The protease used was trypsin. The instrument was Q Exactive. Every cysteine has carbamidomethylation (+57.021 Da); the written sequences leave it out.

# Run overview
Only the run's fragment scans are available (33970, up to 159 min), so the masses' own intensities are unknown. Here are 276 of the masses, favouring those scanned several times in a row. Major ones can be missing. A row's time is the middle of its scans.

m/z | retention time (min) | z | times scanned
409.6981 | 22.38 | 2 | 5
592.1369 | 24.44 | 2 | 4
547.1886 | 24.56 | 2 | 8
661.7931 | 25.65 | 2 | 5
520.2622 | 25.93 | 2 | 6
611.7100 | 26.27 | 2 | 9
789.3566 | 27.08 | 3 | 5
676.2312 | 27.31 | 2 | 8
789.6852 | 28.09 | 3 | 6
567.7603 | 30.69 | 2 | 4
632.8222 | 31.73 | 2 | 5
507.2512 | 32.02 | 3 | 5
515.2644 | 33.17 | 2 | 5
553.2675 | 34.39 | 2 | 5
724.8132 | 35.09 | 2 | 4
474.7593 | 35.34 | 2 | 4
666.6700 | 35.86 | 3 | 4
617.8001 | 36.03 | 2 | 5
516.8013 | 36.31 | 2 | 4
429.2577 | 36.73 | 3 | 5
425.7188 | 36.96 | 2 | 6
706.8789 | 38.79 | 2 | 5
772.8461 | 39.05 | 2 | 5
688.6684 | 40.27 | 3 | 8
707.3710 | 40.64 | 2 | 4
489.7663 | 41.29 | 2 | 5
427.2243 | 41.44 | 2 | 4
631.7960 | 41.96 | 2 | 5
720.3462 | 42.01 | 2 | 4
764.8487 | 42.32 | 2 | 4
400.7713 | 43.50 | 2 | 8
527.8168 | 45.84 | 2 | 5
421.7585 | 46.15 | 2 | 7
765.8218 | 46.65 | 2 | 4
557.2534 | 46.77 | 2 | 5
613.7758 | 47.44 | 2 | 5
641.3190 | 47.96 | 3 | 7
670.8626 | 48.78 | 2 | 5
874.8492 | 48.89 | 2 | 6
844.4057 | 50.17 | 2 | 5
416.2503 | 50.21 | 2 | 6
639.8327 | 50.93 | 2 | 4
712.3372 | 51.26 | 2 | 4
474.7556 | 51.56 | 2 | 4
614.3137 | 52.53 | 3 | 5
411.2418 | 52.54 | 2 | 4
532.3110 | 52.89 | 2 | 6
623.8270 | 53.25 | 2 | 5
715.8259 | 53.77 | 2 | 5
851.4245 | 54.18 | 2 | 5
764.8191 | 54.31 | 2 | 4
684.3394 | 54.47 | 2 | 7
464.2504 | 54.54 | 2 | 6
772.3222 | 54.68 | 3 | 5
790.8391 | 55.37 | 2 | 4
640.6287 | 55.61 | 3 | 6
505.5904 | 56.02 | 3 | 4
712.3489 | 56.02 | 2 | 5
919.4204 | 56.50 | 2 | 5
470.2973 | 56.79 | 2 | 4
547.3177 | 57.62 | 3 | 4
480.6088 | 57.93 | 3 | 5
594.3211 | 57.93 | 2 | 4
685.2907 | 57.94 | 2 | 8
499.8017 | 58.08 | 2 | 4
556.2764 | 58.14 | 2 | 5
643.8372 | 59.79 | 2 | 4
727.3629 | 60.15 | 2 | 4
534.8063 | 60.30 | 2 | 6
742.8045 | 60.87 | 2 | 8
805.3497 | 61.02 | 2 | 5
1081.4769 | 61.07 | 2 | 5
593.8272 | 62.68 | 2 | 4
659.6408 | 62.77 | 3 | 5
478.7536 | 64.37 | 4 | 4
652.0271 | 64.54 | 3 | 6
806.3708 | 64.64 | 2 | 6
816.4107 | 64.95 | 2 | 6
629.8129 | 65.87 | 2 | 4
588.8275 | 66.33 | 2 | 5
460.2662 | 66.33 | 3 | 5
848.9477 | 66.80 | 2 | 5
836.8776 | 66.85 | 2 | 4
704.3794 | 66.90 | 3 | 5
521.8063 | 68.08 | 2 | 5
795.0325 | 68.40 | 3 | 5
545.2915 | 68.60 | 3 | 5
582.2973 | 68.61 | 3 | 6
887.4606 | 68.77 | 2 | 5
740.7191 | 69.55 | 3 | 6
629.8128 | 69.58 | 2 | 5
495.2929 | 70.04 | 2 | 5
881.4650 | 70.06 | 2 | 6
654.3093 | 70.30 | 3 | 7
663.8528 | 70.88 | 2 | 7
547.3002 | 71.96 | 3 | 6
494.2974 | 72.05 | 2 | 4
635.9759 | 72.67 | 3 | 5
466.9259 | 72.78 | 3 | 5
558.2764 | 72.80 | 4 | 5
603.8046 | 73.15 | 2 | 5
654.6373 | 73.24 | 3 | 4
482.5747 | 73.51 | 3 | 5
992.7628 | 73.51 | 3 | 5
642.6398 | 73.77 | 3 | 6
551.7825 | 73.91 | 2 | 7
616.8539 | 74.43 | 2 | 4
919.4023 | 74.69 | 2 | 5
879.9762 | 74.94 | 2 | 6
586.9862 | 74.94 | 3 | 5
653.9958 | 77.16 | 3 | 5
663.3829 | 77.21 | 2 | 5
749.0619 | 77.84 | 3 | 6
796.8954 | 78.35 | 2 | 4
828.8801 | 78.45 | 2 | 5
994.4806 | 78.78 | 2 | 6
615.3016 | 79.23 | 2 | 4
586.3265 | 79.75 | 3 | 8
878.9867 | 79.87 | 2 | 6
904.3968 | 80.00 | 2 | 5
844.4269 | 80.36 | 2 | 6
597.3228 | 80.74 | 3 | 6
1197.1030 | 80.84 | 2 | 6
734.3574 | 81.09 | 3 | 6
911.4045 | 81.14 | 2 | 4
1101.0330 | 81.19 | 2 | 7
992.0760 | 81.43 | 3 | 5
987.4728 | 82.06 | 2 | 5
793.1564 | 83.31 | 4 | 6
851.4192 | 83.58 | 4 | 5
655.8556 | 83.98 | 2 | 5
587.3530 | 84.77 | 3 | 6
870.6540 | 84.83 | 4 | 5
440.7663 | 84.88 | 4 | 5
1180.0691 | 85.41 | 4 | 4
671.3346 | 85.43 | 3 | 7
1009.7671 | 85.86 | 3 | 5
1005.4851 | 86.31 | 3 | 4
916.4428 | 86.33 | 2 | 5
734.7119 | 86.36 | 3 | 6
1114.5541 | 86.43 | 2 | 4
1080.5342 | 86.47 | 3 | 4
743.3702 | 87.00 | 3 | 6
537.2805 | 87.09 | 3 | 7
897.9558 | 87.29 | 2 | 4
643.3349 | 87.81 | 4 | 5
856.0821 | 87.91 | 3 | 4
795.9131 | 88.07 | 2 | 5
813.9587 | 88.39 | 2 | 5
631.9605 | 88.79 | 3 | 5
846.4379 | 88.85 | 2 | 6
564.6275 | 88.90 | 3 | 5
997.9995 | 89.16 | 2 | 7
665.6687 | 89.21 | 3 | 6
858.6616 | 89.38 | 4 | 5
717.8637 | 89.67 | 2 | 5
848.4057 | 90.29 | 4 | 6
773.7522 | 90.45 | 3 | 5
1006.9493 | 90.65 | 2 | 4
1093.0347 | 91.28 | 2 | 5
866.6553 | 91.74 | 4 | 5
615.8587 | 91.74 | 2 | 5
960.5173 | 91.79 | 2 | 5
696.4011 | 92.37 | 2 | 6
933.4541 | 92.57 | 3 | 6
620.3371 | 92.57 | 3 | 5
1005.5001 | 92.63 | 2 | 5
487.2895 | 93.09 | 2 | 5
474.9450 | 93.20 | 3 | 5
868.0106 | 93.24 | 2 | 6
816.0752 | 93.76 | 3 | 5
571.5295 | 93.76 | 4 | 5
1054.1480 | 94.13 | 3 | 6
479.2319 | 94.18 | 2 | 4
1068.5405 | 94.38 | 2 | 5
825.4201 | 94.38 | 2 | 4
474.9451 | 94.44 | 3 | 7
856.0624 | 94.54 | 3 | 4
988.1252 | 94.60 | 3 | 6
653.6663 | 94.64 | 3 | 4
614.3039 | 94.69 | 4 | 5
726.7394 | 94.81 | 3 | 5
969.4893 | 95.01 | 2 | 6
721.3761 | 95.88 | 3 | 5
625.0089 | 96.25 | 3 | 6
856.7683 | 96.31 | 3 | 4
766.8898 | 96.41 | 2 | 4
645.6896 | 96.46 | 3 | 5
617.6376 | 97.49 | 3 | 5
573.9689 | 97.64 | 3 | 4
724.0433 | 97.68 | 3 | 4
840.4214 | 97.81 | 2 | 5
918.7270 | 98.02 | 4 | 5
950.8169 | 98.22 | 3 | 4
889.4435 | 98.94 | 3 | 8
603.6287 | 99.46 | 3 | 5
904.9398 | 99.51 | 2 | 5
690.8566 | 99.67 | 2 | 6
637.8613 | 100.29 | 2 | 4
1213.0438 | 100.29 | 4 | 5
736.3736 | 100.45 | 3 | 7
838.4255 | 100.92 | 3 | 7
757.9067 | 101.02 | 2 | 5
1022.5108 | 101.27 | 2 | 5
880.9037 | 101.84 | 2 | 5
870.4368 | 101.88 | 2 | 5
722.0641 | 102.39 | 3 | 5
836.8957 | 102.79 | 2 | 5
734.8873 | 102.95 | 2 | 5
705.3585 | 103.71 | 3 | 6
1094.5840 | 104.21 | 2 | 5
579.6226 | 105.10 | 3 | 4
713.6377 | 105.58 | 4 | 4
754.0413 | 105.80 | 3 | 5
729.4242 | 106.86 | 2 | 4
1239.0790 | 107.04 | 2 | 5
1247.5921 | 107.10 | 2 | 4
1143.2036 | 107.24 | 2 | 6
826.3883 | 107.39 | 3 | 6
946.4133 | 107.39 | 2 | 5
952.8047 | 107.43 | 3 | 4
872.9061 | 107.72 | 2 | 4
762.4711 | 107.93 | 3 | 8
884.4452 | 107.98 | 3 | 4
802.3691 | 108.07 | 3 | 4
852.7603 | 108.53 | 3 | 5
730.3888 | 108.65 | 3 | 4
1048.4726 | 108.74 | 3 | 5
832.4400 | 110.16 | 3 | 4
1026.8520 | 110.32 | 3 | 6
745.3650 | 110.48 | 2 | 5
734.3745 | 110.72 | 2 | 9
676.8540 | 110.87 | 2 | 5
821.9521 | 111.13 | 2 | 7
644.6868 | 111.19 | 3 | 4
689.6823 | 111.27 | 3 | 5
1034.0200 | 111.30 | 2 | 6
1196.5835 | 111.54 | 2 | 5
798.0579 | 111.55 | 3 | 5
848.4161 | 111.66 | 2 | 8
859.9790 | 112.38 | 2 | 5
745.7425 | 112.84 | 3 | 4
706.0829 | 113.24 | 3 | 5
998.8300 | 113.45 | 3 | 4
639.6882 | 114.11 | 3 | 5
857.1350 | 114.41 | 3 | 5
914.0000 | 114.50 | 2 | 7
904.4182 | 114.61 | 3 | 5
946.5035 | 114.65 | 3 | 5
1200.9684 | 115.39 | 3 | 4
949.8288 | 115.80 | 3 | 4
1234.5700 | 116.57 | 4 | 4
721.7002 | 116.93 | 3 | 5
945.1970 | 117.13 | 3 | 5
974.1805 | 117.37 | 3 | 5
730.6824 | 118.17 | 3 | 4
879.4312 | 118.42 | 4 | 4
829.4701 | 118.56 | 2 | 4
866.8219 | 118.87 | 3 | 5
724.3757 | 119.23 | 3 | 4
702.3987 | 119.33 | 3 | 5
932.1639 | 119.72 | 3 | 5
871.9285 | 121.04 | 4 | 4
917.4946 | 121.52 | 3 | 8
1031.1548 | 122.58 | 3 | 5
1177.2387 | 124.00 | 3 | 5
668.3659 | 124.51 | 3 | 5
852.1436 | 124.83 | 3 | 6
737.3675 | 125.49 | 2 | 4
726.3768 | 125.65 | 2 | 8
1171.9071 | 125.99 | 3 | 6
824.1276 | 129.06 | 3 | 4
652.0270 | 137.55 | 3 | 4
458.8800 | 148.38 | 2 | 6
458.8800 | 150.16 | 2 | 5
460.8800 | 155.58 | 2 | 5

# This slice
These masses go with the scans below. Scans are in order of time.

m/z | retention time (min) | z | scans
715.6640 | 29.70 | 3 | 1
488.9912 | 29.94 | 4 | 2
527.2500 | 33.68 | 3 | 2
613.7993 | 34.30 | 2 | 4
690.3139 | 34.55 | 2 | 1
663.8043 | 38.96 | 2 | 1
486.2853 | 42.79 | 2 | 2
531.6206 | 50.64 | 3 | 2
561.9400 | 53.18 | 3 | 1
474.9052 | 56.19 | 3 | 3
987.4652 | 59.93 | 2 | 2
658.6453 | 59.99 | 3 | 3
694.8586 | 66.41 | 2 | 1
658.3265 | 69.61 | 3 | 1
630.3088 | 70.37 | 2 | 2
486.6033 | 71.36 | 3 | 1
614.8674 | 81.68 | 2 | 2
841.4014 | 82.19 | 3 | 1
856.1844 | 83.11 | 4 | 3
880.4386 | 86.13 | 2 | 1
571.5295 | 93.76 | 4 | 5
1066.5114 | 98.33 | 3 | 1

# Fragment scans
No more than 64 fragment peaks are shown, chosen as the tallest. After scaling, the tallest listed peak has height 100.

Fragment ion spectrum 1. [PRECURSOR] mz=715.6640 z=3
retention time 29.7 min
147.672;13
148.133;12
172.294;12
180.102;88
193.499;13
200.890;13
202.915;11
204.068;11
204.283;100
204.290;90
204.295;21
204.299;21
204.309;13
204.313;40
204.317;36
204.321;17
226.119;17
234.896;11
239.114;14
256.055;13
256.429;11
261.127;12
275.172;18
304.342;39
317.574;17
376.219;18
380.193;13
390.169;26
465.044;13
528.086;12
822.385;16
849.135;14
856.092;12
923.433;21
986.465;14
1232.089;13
Peak annotations:
y3: 275.172
y4: 376.219
y8: 822.385
y9: 923.433
b2: 261.127
b3: 390.169
y4-NH3 2+: 180.102
internal-ELH: 380.193
Candidate: LM(ox)ELHGEGTTHTTTDETGAK (fairly confident, 90%)

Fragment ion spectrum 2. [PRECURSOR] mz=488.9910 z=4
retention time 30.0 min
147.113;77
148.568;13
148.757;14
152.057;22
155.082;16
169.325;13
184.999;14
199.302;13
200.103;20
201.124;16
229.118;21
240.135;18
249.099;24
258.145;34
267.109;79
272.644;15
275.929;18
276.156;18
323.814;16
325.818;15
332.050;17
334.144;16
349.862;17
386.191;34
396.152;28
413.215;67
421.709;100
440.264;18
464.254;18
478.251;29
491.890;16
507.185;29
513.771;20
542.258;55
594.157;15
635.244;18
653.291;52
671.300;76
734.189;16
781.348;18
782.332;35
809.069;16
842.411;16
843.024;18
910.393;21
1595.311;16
Peak annotations:
y1: 147.113
y2: 276.156
y3: 413.215
y4: 542.258
y5: 671.300
b6 2+: 386.191
b7: 842.411
b7 2+: 421.709
b8 2+: 478.251
b9 2+: 513.771
y2-H2O: 258.145
y5-H2O: 653.291
y6-H2O: 781.348
y6-NH3: 782.332
y7-NH3: 910.393
internal-AQ: 200.103
internal-EH-H2O: 249.099
internal-EH: 267.109
internal-EEH: 396.152
Candidate: RREEAEAIAQQEEHEK (confident, 99%)

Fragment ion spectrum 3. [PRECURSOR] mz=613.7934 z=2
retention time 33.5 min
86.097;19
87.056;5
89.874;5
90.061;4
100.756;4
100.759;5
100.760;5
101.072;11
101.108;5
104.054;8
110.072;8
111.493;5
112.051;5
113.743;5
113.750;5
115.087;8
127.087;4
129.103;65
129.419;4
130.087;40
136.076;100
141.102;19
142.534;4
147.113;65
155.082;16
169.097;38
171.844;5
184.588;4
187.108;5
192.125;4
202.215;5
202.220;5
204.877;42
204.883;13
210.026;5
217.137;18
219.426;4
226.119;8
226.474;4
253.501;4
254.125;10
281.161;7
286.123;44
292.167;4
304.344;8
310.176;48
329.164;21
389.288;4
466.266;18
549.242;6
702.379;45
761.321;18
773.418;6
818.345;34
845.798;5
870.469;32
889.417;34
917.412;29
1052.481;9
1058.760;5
Peak annotations:
y1: 147.113
y2: 310.176
y4: 466.266
b4: 549.242
b6: 761.321
b7: 818.345
b8: 917.412
y1-H2O: 129.103
y1-NH3: 130.087
y2-H2O: 292.167
b2-NH3: 254.125
a1: 87.056
a8: 889.417
immonium K: 101.108
immonium Y: 136.076
Candidate: NRDYPDGVYK (confident, 99%)
Likely interfering peptide: MGPAPAPGTSNVK [z=2] - b3 286.123, y7 702.379, y8 773.418, y9 870.469

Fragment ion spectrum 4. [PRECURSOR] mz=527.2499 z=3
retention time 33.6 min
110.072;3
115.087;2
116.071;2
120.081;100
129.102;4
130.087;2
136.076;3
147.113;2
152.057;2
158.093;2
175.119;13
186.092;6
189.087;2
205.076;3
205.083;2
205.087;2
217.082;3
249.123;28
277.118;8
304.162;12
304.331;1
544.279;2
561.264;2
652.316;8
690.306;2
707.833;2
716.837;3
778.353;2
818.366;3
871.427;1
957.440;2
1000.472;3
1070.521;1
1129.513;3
Peak annotations:
y1: 175.119
y2: 304.162
y4: 561.264
y5: 690.306
y6: 818.366
y8 2+: 544.279
y10 2+: 652.316
y11 2+: 716.837
b2: 277.118
y1-NH3: 158.093
y7-NH3: 957.440
y8-NH3: 1070.521
y11-H2O 2+: 707.833
a2: 249.123
internal-ES-CO: 189.087
internal-ES: 217.082
immonium F: 120.081
Candidate: FESEIRQEQEER (confident, 99%)

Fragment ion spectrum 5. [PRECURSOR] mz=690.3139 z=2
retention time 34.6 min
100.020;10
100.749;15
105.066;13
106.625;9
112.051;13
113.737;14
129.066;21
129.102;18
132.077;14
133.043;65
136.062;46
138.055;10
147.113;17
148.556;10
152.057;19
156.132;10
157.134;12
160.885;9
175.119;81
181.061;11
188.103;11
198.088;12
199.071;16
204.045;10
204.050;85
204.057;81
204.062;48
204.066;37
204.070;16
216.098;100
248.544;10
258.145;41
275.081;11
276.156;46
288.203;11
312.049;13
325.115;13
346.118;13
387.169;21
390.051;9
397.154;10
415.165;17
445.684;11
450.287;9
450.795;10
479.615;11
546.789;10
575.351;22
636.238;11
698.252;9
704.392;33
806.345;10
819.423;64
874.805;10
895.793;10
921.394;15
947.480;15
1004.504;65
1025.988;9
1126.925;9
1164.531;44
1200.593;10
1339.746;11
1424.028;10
Peak annotations:
y1: 175.119
y2: 288.203
y5: 575.351
y6: 704.392
y7: 819.423
y8: 947.480
y9: 1004.504
y10: 1164.531
b2: 216.098
b2-H2O: 198.088
b2-NH3: 199.071
a2: 188.103
internal-CGQ: 346.118
immonium C(cam): 133.043
Candidate: TNCGQDESTVLR (confident, 99%)

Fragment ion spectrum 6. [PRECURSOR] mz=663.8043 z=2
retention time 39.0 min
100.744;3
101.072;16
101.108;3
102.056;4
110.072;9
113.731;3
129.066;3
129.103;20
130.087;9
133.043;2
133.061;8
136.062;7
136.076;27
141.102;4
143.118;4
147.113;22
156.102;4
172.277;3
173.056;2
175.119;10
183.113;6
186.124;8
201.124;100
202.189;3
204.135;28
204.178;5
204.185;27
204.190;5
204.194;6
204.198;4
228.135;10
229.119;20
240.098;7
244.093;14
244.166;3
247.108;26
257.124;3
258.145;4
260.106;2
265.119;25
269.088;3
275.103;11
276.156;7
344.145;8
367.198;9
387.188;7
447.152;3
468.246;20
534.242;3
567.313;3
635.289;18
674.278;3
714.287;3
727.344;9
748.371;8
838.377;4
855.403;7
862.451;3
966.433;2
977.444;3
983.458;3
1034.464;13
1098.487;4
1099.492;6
Peak annotations:
y1: 147.113
y2: 204.135
y3: 367.198
y4: 468.246
y5: 567.313
y6: 727.344
y7: 855.403
y8: 983.458
y9: 1098.487
b2: 229.119
b3: 344.145
y1-H2O: 129.103
y1-NH3: 130.087
y2-H2O: 186.124
y7-NH3: 838.377
y8-NH3: 966.433
a2: 201.124
internal-DQ: 244.093
internal-TY-H2O: 247.108
internal-QQ: 257.124
internal-CV: 260.106
internal-TY: 265.119
immonium Q: 101.072
immonium K: 101.108
immonium C(cam): 133.043
immonium Y: 136.076
Candidate: DIDQQCVTYGK (confident, 99%)

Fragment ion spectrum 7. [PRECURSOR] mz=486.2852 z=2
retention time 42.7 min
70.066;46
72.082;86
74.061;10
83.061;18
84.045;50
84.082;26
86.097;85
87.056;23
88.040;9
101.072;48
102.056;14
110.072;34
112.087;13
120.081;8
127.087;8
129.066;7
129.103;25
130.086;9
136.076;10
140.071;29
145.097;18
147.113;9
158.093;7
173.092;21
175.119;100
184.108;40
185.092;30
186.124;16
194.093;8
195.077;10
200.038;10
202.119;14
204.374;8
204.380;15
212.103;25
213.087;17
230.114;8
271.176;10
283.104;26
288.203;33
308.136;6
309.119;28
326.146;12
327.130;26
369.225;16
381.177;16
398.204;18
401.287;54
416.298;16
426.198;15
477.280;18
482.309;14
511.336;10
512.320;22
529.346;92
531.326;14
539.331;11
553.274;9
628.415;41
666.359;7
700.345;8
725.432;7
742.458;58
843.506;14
Peak annotations:
y1: 175.119
y2: 288.203
y3: 401.287
y4: 529.346
y5: 628.415
y6: 742.458
y7: 843.506
b2: 230.114
y1-NH3: 158.093
y2-NH3: 271.176
y4-H2O: 511.336
y4-NH3: 512.320
y6-NH3: 725.432
b2-H2O: 212.103
b2-NH3: 213.087
b3-H2O: 326.146
b3-NH3: 327.130
b4-NH3: 426.198
b5-H2O: 553.274
b6-H2O: 666.359
a1: 101.072
a2: 202.119
precursor-H2O 2+: 477.280
immonium V: 72.082
immonium T: 74.061
immonium Q-NH3: 84.045
immonium L/I: 86.097
immonium N: 87.056
immonium R-NH3: 112.087
Candidate: QTNVQLIR (confident, 99%)

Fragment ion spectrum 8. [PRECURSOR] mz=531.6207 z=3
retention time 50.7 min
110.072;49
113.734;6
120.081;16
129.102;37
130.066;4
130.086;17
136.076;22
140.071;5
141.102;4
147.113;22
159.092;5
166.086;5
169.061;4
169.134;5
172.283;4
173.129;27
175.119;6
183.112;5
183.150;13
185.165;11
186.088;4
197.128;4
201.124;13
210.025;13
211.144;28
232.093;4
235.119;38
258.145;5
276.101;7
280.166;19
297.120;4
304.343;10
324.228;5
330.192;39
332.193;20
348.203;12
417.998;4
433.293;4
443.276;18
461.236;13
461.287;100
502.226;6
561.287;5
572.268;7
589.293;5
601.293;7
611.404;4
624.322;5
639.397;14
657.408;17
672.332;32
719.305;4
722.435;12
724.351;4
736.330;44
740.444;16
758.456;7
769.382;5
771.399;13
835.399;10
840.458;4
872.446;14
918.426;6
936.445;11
Peak annotations: nothing assigned
Candidate: no reliable match

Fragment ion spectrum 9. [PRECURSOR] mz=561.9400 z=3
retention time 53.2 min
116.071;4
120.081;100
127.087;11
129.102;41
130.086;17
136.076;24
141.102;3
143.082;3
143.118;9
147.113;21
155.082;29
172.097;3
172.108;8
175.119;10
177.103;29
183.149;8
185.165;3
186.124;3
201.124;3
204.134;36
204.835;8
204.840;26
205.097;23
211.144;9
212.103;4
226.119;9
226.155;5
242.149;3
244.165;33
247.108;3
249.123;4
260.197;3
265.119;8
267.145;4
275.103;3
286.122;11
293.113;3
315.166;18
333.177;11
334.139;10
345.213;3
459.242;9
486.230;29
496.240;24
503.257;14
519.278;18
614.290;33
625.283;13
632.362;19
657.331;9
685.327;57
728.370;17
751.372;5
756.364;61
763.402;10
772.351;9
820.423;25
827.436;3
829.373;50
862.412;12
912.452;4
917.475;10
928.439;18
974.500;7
Peak annotations:
y1: 147.113
y2: 204.134
y3: 333.177
y4: 496.240
y5: 625.283
y6: 772.351
y7: 829.373
y8: 928.439
b4: 486.230
b5: 614.290
b6: 685.327
b7: 756.364
b9: 912.452
y1-H2O: 129.102
y1-NH3: 130.086
y2-H2O: 186.124
y3-H2O: 315.166
b3-H2O 2+: 177.103
a6: 657.331
a7: 728.370
internal-AA: 143.082
internal-GF: 205.097
internal-AAV: 242.149
internal-EY-CO: 265.119
internal-EY-H2O: 275.103
internal-EY: 293.113
internal-GFE: 334.139
immonium F: 120.081
immonium Y: 136.076
Candidate: DRVDQAAVGFEYEGK (confident, 99%)

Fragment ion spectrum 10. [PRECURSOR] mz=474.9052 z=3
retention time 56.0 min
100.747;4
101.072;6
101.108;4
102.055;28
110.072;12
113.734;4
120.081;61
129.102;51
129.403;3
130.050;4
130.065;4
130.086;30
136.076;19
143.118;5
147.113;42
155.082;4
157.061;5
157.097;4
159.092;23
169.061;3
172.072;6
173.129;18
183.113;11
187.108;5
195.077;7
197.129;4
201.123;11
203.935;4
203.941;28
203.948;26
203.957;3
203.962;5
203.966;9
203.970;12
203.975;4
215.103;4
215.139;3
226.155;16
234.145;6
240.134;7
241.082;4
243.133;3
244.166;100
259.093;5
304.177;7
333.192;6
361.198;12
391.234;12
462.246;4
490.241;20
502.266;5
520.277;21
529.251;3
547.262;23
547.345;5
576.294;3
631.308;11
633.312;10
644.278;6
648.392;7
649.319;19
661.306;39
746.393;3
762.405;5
Peak annotations:
y1: 147.113
y2: 244.166
y3: 391.234
y4: 520.277
y5: 649.319
y6: 762.405
b2: 304.177
b3: 361.198
b4: 490.241
b5: 547.262
b6: 661.306
y1-H2O: 129.102
y1-NH3: 130.086
y2-H2O: 226.155
y4-H2O: 502.266
y5-H2O: 631.308
b5-H2O: 529.251
b6-NH3: 644.278
a4: 462.246
a6: 633.312
internal-GN: 172.072
internal-LE-CO: 215.139
internal-EE-H2O: 241.082
internal-LE: 243.133
internal-EE: 259.093
immonium K: 101.108
immonium E: 102.055
immonium F: 120.081
Candidate: RFGEGNLEEFPK (confident, 99%)

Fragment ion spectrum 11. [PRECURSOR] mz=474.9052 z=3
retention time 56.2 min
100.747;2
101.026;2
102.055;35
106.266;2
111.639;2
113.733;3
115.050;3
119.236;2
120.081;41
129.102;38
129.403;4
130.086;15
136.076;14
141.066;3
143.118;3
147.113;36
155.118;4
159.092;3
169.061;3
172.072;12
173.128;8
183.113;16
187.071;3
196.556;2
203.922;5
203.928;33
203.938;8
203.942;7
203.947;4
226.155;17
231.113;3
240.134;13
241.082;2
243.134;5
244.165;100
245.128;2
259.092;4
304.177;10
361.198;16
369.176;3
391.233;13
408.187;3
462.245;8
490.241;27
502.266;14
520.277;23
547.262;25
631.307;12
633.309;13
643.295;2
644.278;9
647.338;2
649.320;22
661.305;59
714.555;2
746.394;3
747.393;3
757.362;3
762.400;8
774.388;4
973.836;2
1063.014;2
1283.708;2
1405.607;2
The same precursor as scan 10 and at about the same time. Recurring here: scan 10's b5, b6, y1, y2, y3, y4, y5 and y6.
Peak annotations:
y1: 147.113
y2: 244.165
y3: 391.233
y4: 520.277
y5: 649.320
y6: 762.400
b2: 304.177
b3: 361.198
b4: 490.241
b5: 547.262
b6: 661.305
b7: 774.388
y1-H2O: 129.102
y1-NH3: 130.086
y2-H2O: 226.155
y4-H2O: 502.266
y5-H2O: 631.307
b6-H2O: 643.295
b6-NH3: 644.278
b7-NH3: 757.362
a4: 462.245
a6: 633.309
a7: 746.394
internal-GE-H2O: 169.061
internal-GN: 172.072
internal-GE: 187.071
internal-EE-H2O: 241.082
internal-LE: 243.134
internal-FP: 245.128
internal-EE: 259.092
immonium E: 102.055
immonium F: 120.081
Candidate: RFGEGNLEEFPK (confident, 99%)

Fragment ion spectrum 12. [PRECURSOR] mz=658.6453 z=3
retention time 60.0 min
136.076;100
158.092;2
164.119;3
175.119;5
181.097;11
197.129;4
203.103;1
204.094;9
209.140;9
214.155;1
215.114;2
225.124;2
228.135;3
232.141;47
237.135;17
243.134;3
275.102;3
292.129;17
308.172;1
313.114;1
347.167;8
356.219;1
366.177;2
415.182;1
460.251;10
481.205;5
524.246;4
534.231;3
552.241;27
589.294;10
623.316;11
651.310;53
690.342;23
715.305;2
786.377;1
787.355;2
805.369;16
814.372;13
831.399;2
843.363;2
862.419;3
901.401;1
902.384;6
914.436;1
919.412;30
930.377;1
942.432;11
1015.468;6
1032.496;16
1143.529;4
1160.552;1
Peak annotations: nothing assigned
Candidate: none found

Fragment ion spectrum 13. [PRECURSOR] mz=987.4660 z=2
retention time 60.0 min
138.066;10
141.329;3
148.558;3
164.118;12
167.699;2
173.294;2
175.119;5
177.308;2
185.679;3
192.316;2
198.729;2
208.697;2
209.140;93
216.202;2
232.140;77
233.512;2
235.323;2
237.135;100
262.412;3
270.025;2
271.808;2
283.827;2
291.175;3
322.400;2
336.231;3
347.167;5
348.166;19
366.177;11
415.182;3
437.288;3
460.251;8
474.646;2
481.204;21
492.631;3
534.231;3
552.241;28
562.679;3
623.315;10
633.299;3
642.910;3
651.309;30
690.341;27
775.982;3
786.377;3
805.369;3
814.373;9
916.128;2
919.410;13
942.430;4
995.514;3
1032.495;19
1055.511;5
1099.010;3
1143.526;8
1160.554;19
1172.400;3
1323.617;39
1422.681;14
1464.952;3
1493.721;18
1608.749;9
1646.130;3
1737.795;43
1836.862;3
Peak annotations: nothing assigned
Candidate: no reliable match

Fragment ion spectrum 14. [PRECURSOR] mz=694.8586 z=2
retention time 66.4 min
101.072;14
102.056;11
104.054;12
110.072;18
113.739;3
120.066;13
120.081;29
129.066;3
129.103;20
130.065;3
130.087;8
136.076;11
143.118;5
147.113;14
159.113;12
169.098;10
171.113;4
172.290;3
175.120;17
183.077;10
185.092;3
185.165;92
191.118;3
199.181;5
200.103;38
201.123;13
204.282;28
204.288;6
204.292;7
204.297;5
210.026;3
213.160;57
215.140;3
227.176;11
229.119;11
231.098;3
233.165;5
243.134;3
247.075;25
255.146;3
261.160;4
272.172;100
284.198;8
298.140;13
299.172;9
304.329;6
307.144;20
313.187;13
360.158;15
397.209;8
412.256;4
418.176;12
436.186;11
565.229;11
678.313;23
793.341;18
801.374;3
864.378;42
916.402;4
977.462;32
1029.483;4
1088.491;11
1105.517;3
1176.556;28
Peak annotations:
y1: 147.113
y2: 307.144
y3: 436.186
y4: 565.229
y5: 678.313
y6: 793.341
y7: 864.378
y8: 977.462
y9: 1105.517
y10: 1176.556
b2: 213.160
b3: 284.198
b4: 412.256
y1-H2O: 129.103
y1-NH3: 130.087
y3-H2O: 418.176
y9-NH3: 1088.491
a2: 185.165
internal-VA-CO: 143.118
internal-VA: 171.113
internal-AQ: 200.103
internal-DL-CO: 201.123
internal-LE-CO: 215.140
internal-DL: 229.119
internal-LE: 243.134
internal-VAQ: 299.172
internal-AQL: 313.187
immonium Q: 101.072
immonium E: 102.056
Candidate: LVAQLADLEECK (confident, 99%)

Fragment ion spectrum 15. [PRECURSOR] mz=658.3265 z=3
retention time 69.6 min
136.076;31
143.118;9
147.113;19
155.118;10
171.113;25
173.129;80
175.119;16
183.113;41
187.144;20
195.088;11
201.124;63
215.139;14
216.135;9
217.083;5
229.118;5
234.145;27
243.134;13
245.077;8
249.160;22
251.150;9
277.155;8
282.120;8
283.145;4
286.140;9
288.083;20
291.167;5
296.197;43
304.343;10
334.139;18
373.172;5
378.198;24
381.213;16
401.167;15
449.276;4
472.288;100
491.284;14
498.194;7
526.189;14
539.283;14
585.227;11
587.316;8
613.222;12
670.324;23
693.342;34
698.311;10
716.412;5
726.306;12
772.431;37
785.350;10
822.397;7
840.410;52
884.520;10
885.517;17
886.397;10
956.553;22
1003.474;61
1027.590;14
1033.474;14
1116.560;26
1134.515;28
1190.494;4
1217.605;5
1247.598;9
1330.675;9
Peak annotations:
y1: 175.119
y4: 472.288
y5: 587.316
y7: 772.431
y8: 885.517
y9: 956.553
y10: 1027.590
y13: 1330.675
b2: 171.113
b3: 286.140
b4: 401.167
a2: 143.118
a4: 373.172
internal-GDD: 288.083
Candidate: IGDDLEGDMAAIGKDPVTR (confident, 99%)

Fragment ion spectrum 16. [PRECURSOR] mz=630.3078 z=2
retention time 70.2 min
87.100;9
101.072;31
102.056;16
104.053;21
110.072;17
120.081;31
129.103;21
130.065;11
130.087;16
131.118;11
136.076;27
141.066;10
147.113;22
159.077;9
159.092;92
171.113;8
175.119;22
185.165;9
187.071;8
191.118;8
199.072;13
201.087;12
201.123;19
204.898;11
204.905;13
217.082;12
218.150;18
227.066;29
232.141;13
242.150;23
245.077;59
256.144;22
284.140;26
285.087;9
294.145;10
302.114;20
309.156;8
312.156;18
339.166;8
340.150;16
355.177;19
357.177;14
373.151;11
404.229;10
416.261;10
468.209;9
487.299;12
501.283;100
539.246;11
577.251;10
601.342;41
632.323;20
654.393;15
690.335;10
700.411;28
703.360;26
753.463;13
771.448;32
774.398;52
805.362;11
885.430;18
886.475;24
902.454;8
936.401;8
Peak annotations:
y1: 147.113
y2: 218.150
y3: 404.229
y4: 501.283
y5: 632.323
y6: 703.360
y7: 774.398
y8: 902.454
b2: 245.077
y1-H2O: 129.103
y1-NH3: 130.087
y2-NH3: 201.123
y8-NH3: 885.430
b2-H2O: 227.066
b3-H2O: 340.150
b4-H2O: 468.209
b5-H2O: 539.246
a1: 102.056
a2: 217.082
internal-LQ: 242.150
internal-PW-CO: 256.144
internal-PW: 284.140
internal-PWA: 355.177
internal-DLQ: 357.177
immonium Q: 101.072
immonium M: 104.053
immonium W: 159.092
Candidate: EDLQAAMPWAK (leaning, 75%); or anything else (doubtful, 25%)

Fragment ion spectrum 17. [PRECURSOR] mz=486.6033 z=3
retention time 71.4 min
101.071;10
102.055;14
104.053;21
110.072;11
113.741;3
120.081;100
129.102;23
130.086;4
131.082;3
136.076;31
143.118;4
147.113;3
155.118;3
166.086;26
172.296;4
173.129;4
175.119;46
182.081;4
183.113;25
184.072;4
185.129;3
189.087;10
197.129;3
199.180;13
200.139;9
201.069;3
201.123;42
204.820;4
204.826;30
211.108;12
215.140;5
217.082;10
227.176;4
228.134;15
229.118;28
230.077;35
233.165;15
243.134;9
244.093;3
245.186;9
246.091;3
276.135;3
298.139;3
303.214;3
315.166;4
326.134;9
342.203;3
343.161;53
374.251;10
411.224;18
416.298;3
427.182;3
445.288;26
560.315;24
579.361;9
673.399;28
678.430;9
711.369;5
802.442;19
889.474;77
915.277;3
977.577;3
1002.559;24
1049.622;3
Peak annotations:
y1: 175.119
y2: 303.214
y3: 374.251
y4: 445.288
y5: 560.315
y6: 673.399
y7: 802.442
y8: 889.474
y9: 1002.559
b2: 228.134
b3: 343.161
b2-NH3: 211.108
b3-NH3: 326.134
a2: 200.139
a3: 315.166
internal-DLL: 342.203
immonium E: 102.055
Candidate: INDLLSELDAAKR (confident, 99%)

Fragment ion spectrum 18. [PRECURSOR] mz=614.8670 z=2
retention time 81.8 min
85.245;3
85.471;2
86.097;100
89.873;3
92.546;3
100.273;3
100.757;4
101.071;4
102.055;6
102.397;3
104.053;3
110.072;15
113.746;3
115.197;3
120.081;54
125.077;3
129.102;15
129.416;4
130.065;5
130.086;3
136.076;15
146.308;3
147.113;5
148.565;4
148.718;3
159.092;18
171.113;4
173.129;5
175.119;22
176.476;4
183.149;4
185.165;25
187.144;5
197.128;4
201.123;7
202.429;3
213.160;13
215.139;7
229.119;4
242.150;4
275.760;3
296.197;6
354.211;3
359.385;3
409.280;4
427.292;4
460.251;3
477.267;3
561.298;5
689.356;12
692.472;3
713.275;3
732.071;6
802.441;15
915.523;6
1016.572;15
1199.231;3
Peak annotations:
y1: 175.119
y4: 460.251
y5: 561.298
y6: 689.356
y7: 802.441
y8: 915.523
y9: 1016.572
b2: 213.160
b4: 427.292
b3-H2O: 296.197
b4-H2O: 409.280
a2: 185.165
internal-LG: 171.113
internal-VT-CO: 173.129
internal-TL-CO: 187.144
internal-TL-H2O: 197.128
internal-VT: 201.123
internal-TL: 215.139
internal-LQ: 242.150
immonium L/I: 86.097
immonium Q: 101.071
Candidate: LVTLLQTLGDR (confident, 99%)

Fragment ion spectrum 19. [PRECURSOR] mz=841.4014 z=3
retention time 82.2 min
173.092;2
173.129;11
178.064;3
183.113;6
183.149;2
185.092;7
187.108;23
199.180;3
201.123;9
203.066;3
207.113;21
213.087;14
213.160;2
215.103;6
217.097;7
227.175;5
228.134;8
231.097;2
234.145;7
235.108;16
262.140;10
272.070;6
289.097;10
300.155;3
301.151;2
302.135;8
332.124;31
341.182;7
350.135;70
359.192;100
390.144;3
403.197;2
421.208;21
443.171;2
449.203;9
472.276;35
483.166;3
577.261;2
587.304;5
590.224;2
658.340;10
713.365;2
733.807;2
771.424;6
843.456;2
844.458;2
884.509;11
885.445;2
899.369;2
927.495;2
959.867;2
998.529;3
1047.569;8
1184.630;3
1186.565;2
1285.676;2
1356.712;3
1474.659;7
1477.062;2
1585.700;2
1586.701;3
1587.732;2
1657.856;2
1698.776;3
Peak annotations:
y2: 262.140
y3: 359.192
y4: 472.276
y5: 587.304
y6: 658.340
y7: 771.424
y8: 884.509
y9: 1047.569
y10: 1184.630
y11: 1285.676
y12: 1356.712
y15: 1657.856
b2: 235.108
b3: 350.135
b4: 449.203
b5: 577.261
y3-H2O: 341.182
b2-H2O: 217.097
b3-H2O: 332.124
a2: 207.113
a4: 421.208
internal-TA: 173.092
internal-PD-CO: 185.092
internal-DV-CO: 187.108
internal-LI-CO: 199.180
internal-SD: 203.066
internal-PD: 213.087
internal-DV: 215.103
internal-LI: 227.175
internal-VQ: 228.134
internal-QC: 289.097
internal-IAD: 300.155
internal-QTA: 301.151
internal-SDV: 302.135
internal-CQT: 390.144
Candidate: FSDVQCQTAEATHYLIADIPDK (confident, 99%)

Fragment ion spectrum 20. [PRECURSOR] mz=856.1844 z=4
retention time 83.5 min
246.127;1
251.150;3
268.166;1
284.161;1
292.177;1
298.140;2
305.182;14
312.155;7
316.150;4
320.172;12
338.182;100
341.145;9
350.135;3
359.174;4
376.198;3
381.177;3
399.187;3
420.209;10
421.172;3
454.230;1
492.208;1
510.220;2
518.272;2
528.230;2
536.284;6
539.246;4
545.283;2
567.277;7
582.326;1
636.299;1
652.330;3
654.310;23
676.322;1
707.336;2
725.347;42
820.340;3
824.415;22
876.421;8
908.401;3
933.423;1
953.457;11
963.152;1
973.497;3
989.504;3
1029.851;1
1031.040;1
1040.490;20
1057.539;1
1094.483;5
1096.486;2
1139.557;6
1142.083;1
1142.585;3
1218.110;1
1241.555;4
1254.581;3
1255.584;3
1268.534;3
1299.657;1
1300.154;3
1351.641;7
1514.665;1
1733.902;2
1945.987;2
Peak annotations:
y3: 305.182
y4: 420.209
y5: 567.277
y6: 654.310
y7: 725.347
y8: 824.415
y9: 953.457
y10: 1040.490
y11: 1139.557
y12: 1254.581
y13: 1351.641
y13 2+: 676.322
b3: 338.182
b5: 536.284
b8: 876.421
b9: 989.504
b20 2+: 1142.083
b23 2+: 1299.657
y6-H2O: 636.299
y7-H2O: 707.336
b3-H2O: 320.172
b5-H2O: 518.272
internal-HL: 251.150
internal-VSE-H2O: 298.140
internal-PDV: 312.155
internal-VSE: 316.150
internal-PQD: 341.145
internal-SFD: 350.135
internal-PDVS: 399.187
internal-ASFD: 421.172
internal-PQDL: 454.230
internal-PDVSE: 528.230
internal-PTPQD: 539.246
internal-PQDLK: 582.326
internal-PTPQDL: 652.330
b20 2+ iso1: 1142.585
y12 iso1: 1255.584
b23 2+ iso1: 1300.154
Candidate: SHLPTPQDLKEELRPESLPDVSEVASFDASK (confident, 99%)

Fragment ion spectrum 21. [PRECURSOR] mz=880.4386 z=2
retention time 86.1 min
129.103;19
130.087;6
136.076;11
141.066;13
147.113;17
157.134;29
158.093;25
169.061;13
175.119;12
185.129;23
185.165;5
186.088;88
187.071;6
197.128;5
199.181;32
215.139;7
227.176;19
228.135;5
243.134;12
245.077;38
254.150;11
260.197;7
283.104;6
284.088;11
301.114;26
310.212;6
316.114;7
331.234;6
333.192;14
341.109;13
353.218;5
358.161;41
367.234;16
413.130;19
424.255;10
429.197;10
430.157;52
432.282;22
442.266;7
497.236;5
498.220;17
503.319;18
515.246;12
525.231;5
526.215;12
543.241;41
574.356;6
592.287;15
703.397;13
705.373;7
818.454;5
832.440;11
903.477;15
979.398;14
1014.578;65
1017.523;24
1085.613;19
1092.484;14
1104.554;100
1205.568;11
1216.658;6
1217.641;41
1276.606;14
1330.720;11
Peak annotations:
y1: 147.113
y2: 260.197
y3: 331.234
y4: 432.282
y5: 503.319
y6: 574.356
y7: 703.397
y8: 832.440
y9: 903.477
y10: 1017.523
y11: 1104.554
y12: 1217.641
y13: 1330.720
b2: 186.088
b3: 301.114
b4: 430.157
b5: 543.241
y1-H2O: 129.103
y1-NH3: 130.087
b2-NH3: 169.061
b3-H2O: 283.104
b3-NH3: 284.088
b4-NH3: 413.130
b5-H2O: 525.231
b5-NH3: 526.215
a2: 158.093
a5: 515.246
internal-AL-CO: 157.134
internal-AL: 185.129
internal-AD: 187.071
internal-EL-CO: 215.139
internal-EL: 243.134
internal-DE: 245.077
internal-ADE: 316.114
internal-DEL: 358.161
internal-ADEL: 429.197
Candidate: NADELISNAEEAATALK (confident, 99%)
Likely interfering peptide: ILGTVALIDEGETDWK [z=2] - b2 227.176, y2 333.192, y8 979.398, y9 1092.484, y10 1205.568, y11 1276.606

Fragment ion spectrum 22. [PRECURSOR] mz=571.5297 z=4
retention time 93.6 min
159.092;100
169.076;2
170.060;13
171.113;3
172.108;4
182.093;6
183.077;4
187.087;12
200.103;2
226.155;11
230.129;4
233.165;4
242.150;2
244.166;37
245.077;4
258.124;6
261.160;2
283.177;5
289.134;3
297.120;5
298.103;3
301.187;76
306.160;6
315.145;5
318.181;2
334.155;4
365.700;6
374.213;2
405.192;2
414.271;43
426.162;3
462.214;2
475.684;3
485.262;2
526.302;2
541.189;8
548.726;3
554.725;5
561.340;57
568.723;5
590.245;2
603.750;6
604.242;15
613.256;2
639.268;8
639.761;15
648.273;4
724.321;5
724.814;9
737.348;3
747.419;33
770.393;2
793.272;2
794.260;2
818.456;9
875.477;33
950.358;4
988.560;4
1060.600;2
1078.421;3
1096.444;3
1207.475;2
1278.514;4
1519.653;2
Peak annotations:
y2: 244.166
y3: 301.187
y4: 414.271
y5: 561.340
y6: 747.419
y6 2+: 374.213
y7: 818.456
y8: 875.477
y9: 988.560
b2: 200.103
b11 2+: 648.273
y2-H2O: 226.155
y3-H2O: 283.177
y6-NH3 2+: 365.700
b2-H2O: 182.093
b2-NH3: 183.077
b3-H2O: 297.120
b3-NH3: 298.103
b4-H2O: 426.162
b5-H2O: 541.189
b7-H2O: 793.272
b7-NH3: 794.260
b8-NH3: 950.358
b8-NH3 2+: 475.684
b9-NH3 2+: 568.723
b10-NH3: 1207.475
b10-H2O 2+: 603.750
b10-NH3 2+: 604.242
b11-NH3: 1278.514
b11-H2O 2+: 639.268
b11-NH3 2+: 639.761
b13-H2O 2+: 724.321
b13-NH3 2+: 724.814
b14-NH3: 1519.653
a2: 172.108
internal-LG: 171.113
internal-WA-CO: 230.129
internal-FL-CO: 233.165
internal-ALG: 242.150
internal-DE: 245.077
internal-WA: 258.124
internal-FL: 261.160
internal-WF-CO: 306.160
internal-GAW: 315.145
internal-FLG: 318.181
internal-WF: 334.155
internal-AWF: 405.192
internal-GAWF: 462.214
internal-RWAA: 485.262
immonium W: 159.092
Candidate: QADEDHDRWAALGAWFLGPK (fairly confident, 90%)

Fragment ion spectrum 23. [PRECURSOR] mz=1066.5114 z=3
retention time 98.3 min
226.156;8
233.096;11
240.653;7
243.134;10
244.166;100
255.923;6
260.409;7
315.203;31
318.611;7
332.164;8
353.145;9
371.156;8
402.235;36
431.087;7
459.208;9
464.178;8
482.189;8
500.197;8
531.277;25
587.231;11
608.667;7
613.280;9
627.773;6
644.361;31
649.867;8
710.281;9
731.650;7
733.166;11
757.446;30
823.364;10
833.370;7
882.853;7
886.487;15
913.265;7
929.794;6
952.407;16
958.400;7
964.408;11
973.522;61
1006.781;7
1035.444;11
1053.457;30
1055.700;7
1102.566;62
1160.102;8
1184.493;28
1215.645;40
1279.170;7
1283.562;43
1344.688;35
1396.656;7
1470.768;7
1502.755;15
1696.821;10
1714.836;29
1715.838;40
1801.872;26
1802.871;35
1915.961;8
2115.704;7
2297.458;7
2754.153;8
Peak annotations:
y2: 244.166
y3: 315.203
y4: 402.235
y5: 531.277
y6: 644.361
y7: 757.446
y8: 886.487
y9: 973.522
y10: 1102.566
y11: 1215.645
y12: 1344.688
y14: 1502.755
y16: 1714.836
y17: 1801.872
b6: 710.281
b7: 823.364
b8: 952.407
b9: 1053.457
b10: 1184.493
b11: 1283.562
b12: 1396.656
y2-H2O: 226.156
y16-H2O: 1696.821
b3-NH3: 332.164
b9-H2O: 1035.444
internal-TM: 233.096
internal-LE: 243.134
internal-PDGT: 371.156
internal-DLET: 459.208
internal-PDGTE: 500.197
internal-PDGTEL: 613.280
y16 iso1: 1715.838
y17 iso1: 1802.871
Candidate: GYKMDDLETMVISPDGTELESEIIESAPK (confident, 99%)

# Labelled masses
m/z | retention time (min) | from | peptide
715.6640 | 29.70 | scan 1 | LM(ox)ELHGEGTTHTTTDETGAK
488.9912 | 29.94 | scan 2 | RREEAEAIAQQEEHEK
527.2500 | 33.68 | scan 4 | FESEIRQEQEER
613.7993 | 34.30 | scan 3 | NRDYPDGVYK
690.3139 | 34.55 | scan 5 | TNCGQDESTVLR
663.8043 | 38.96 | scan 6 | DIDQQCVTYGK
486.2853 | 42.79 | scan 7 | QTNVQLIR
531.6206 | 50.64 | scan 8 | unknown
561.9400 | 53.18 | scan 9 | DRVDQAAVGFEYEGK
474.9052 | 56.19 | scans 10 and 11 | RFGEGNLEEFPK
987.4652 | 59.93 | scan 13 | unknown
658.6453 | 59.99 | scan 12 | unknown
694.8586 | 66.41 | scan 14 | LVAQLADLEECK
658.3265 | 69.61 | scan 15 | IGDDLEGDMAAIGKDPVTR
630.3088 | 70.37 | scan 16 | EDLQAAMPWAK (uncertain)
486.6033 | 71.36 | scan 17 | INDLLSELDAAKR
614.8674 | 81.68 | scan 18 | LVTLLQTLGDR
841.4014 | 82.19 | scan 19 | FSDVQCQTAEATHYLIADIPDK
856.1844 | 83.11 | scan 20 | SHLPTPQDLKEELRPESLPDVSEVASFDASK
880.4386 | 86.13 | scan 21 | NADELISNAEEAATALK
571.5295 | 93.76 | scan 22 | QADEDHDRWAALGAWFLGPK
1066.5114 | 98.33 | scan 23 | GYKMDDLETMVISPDGTELESEIIESAPK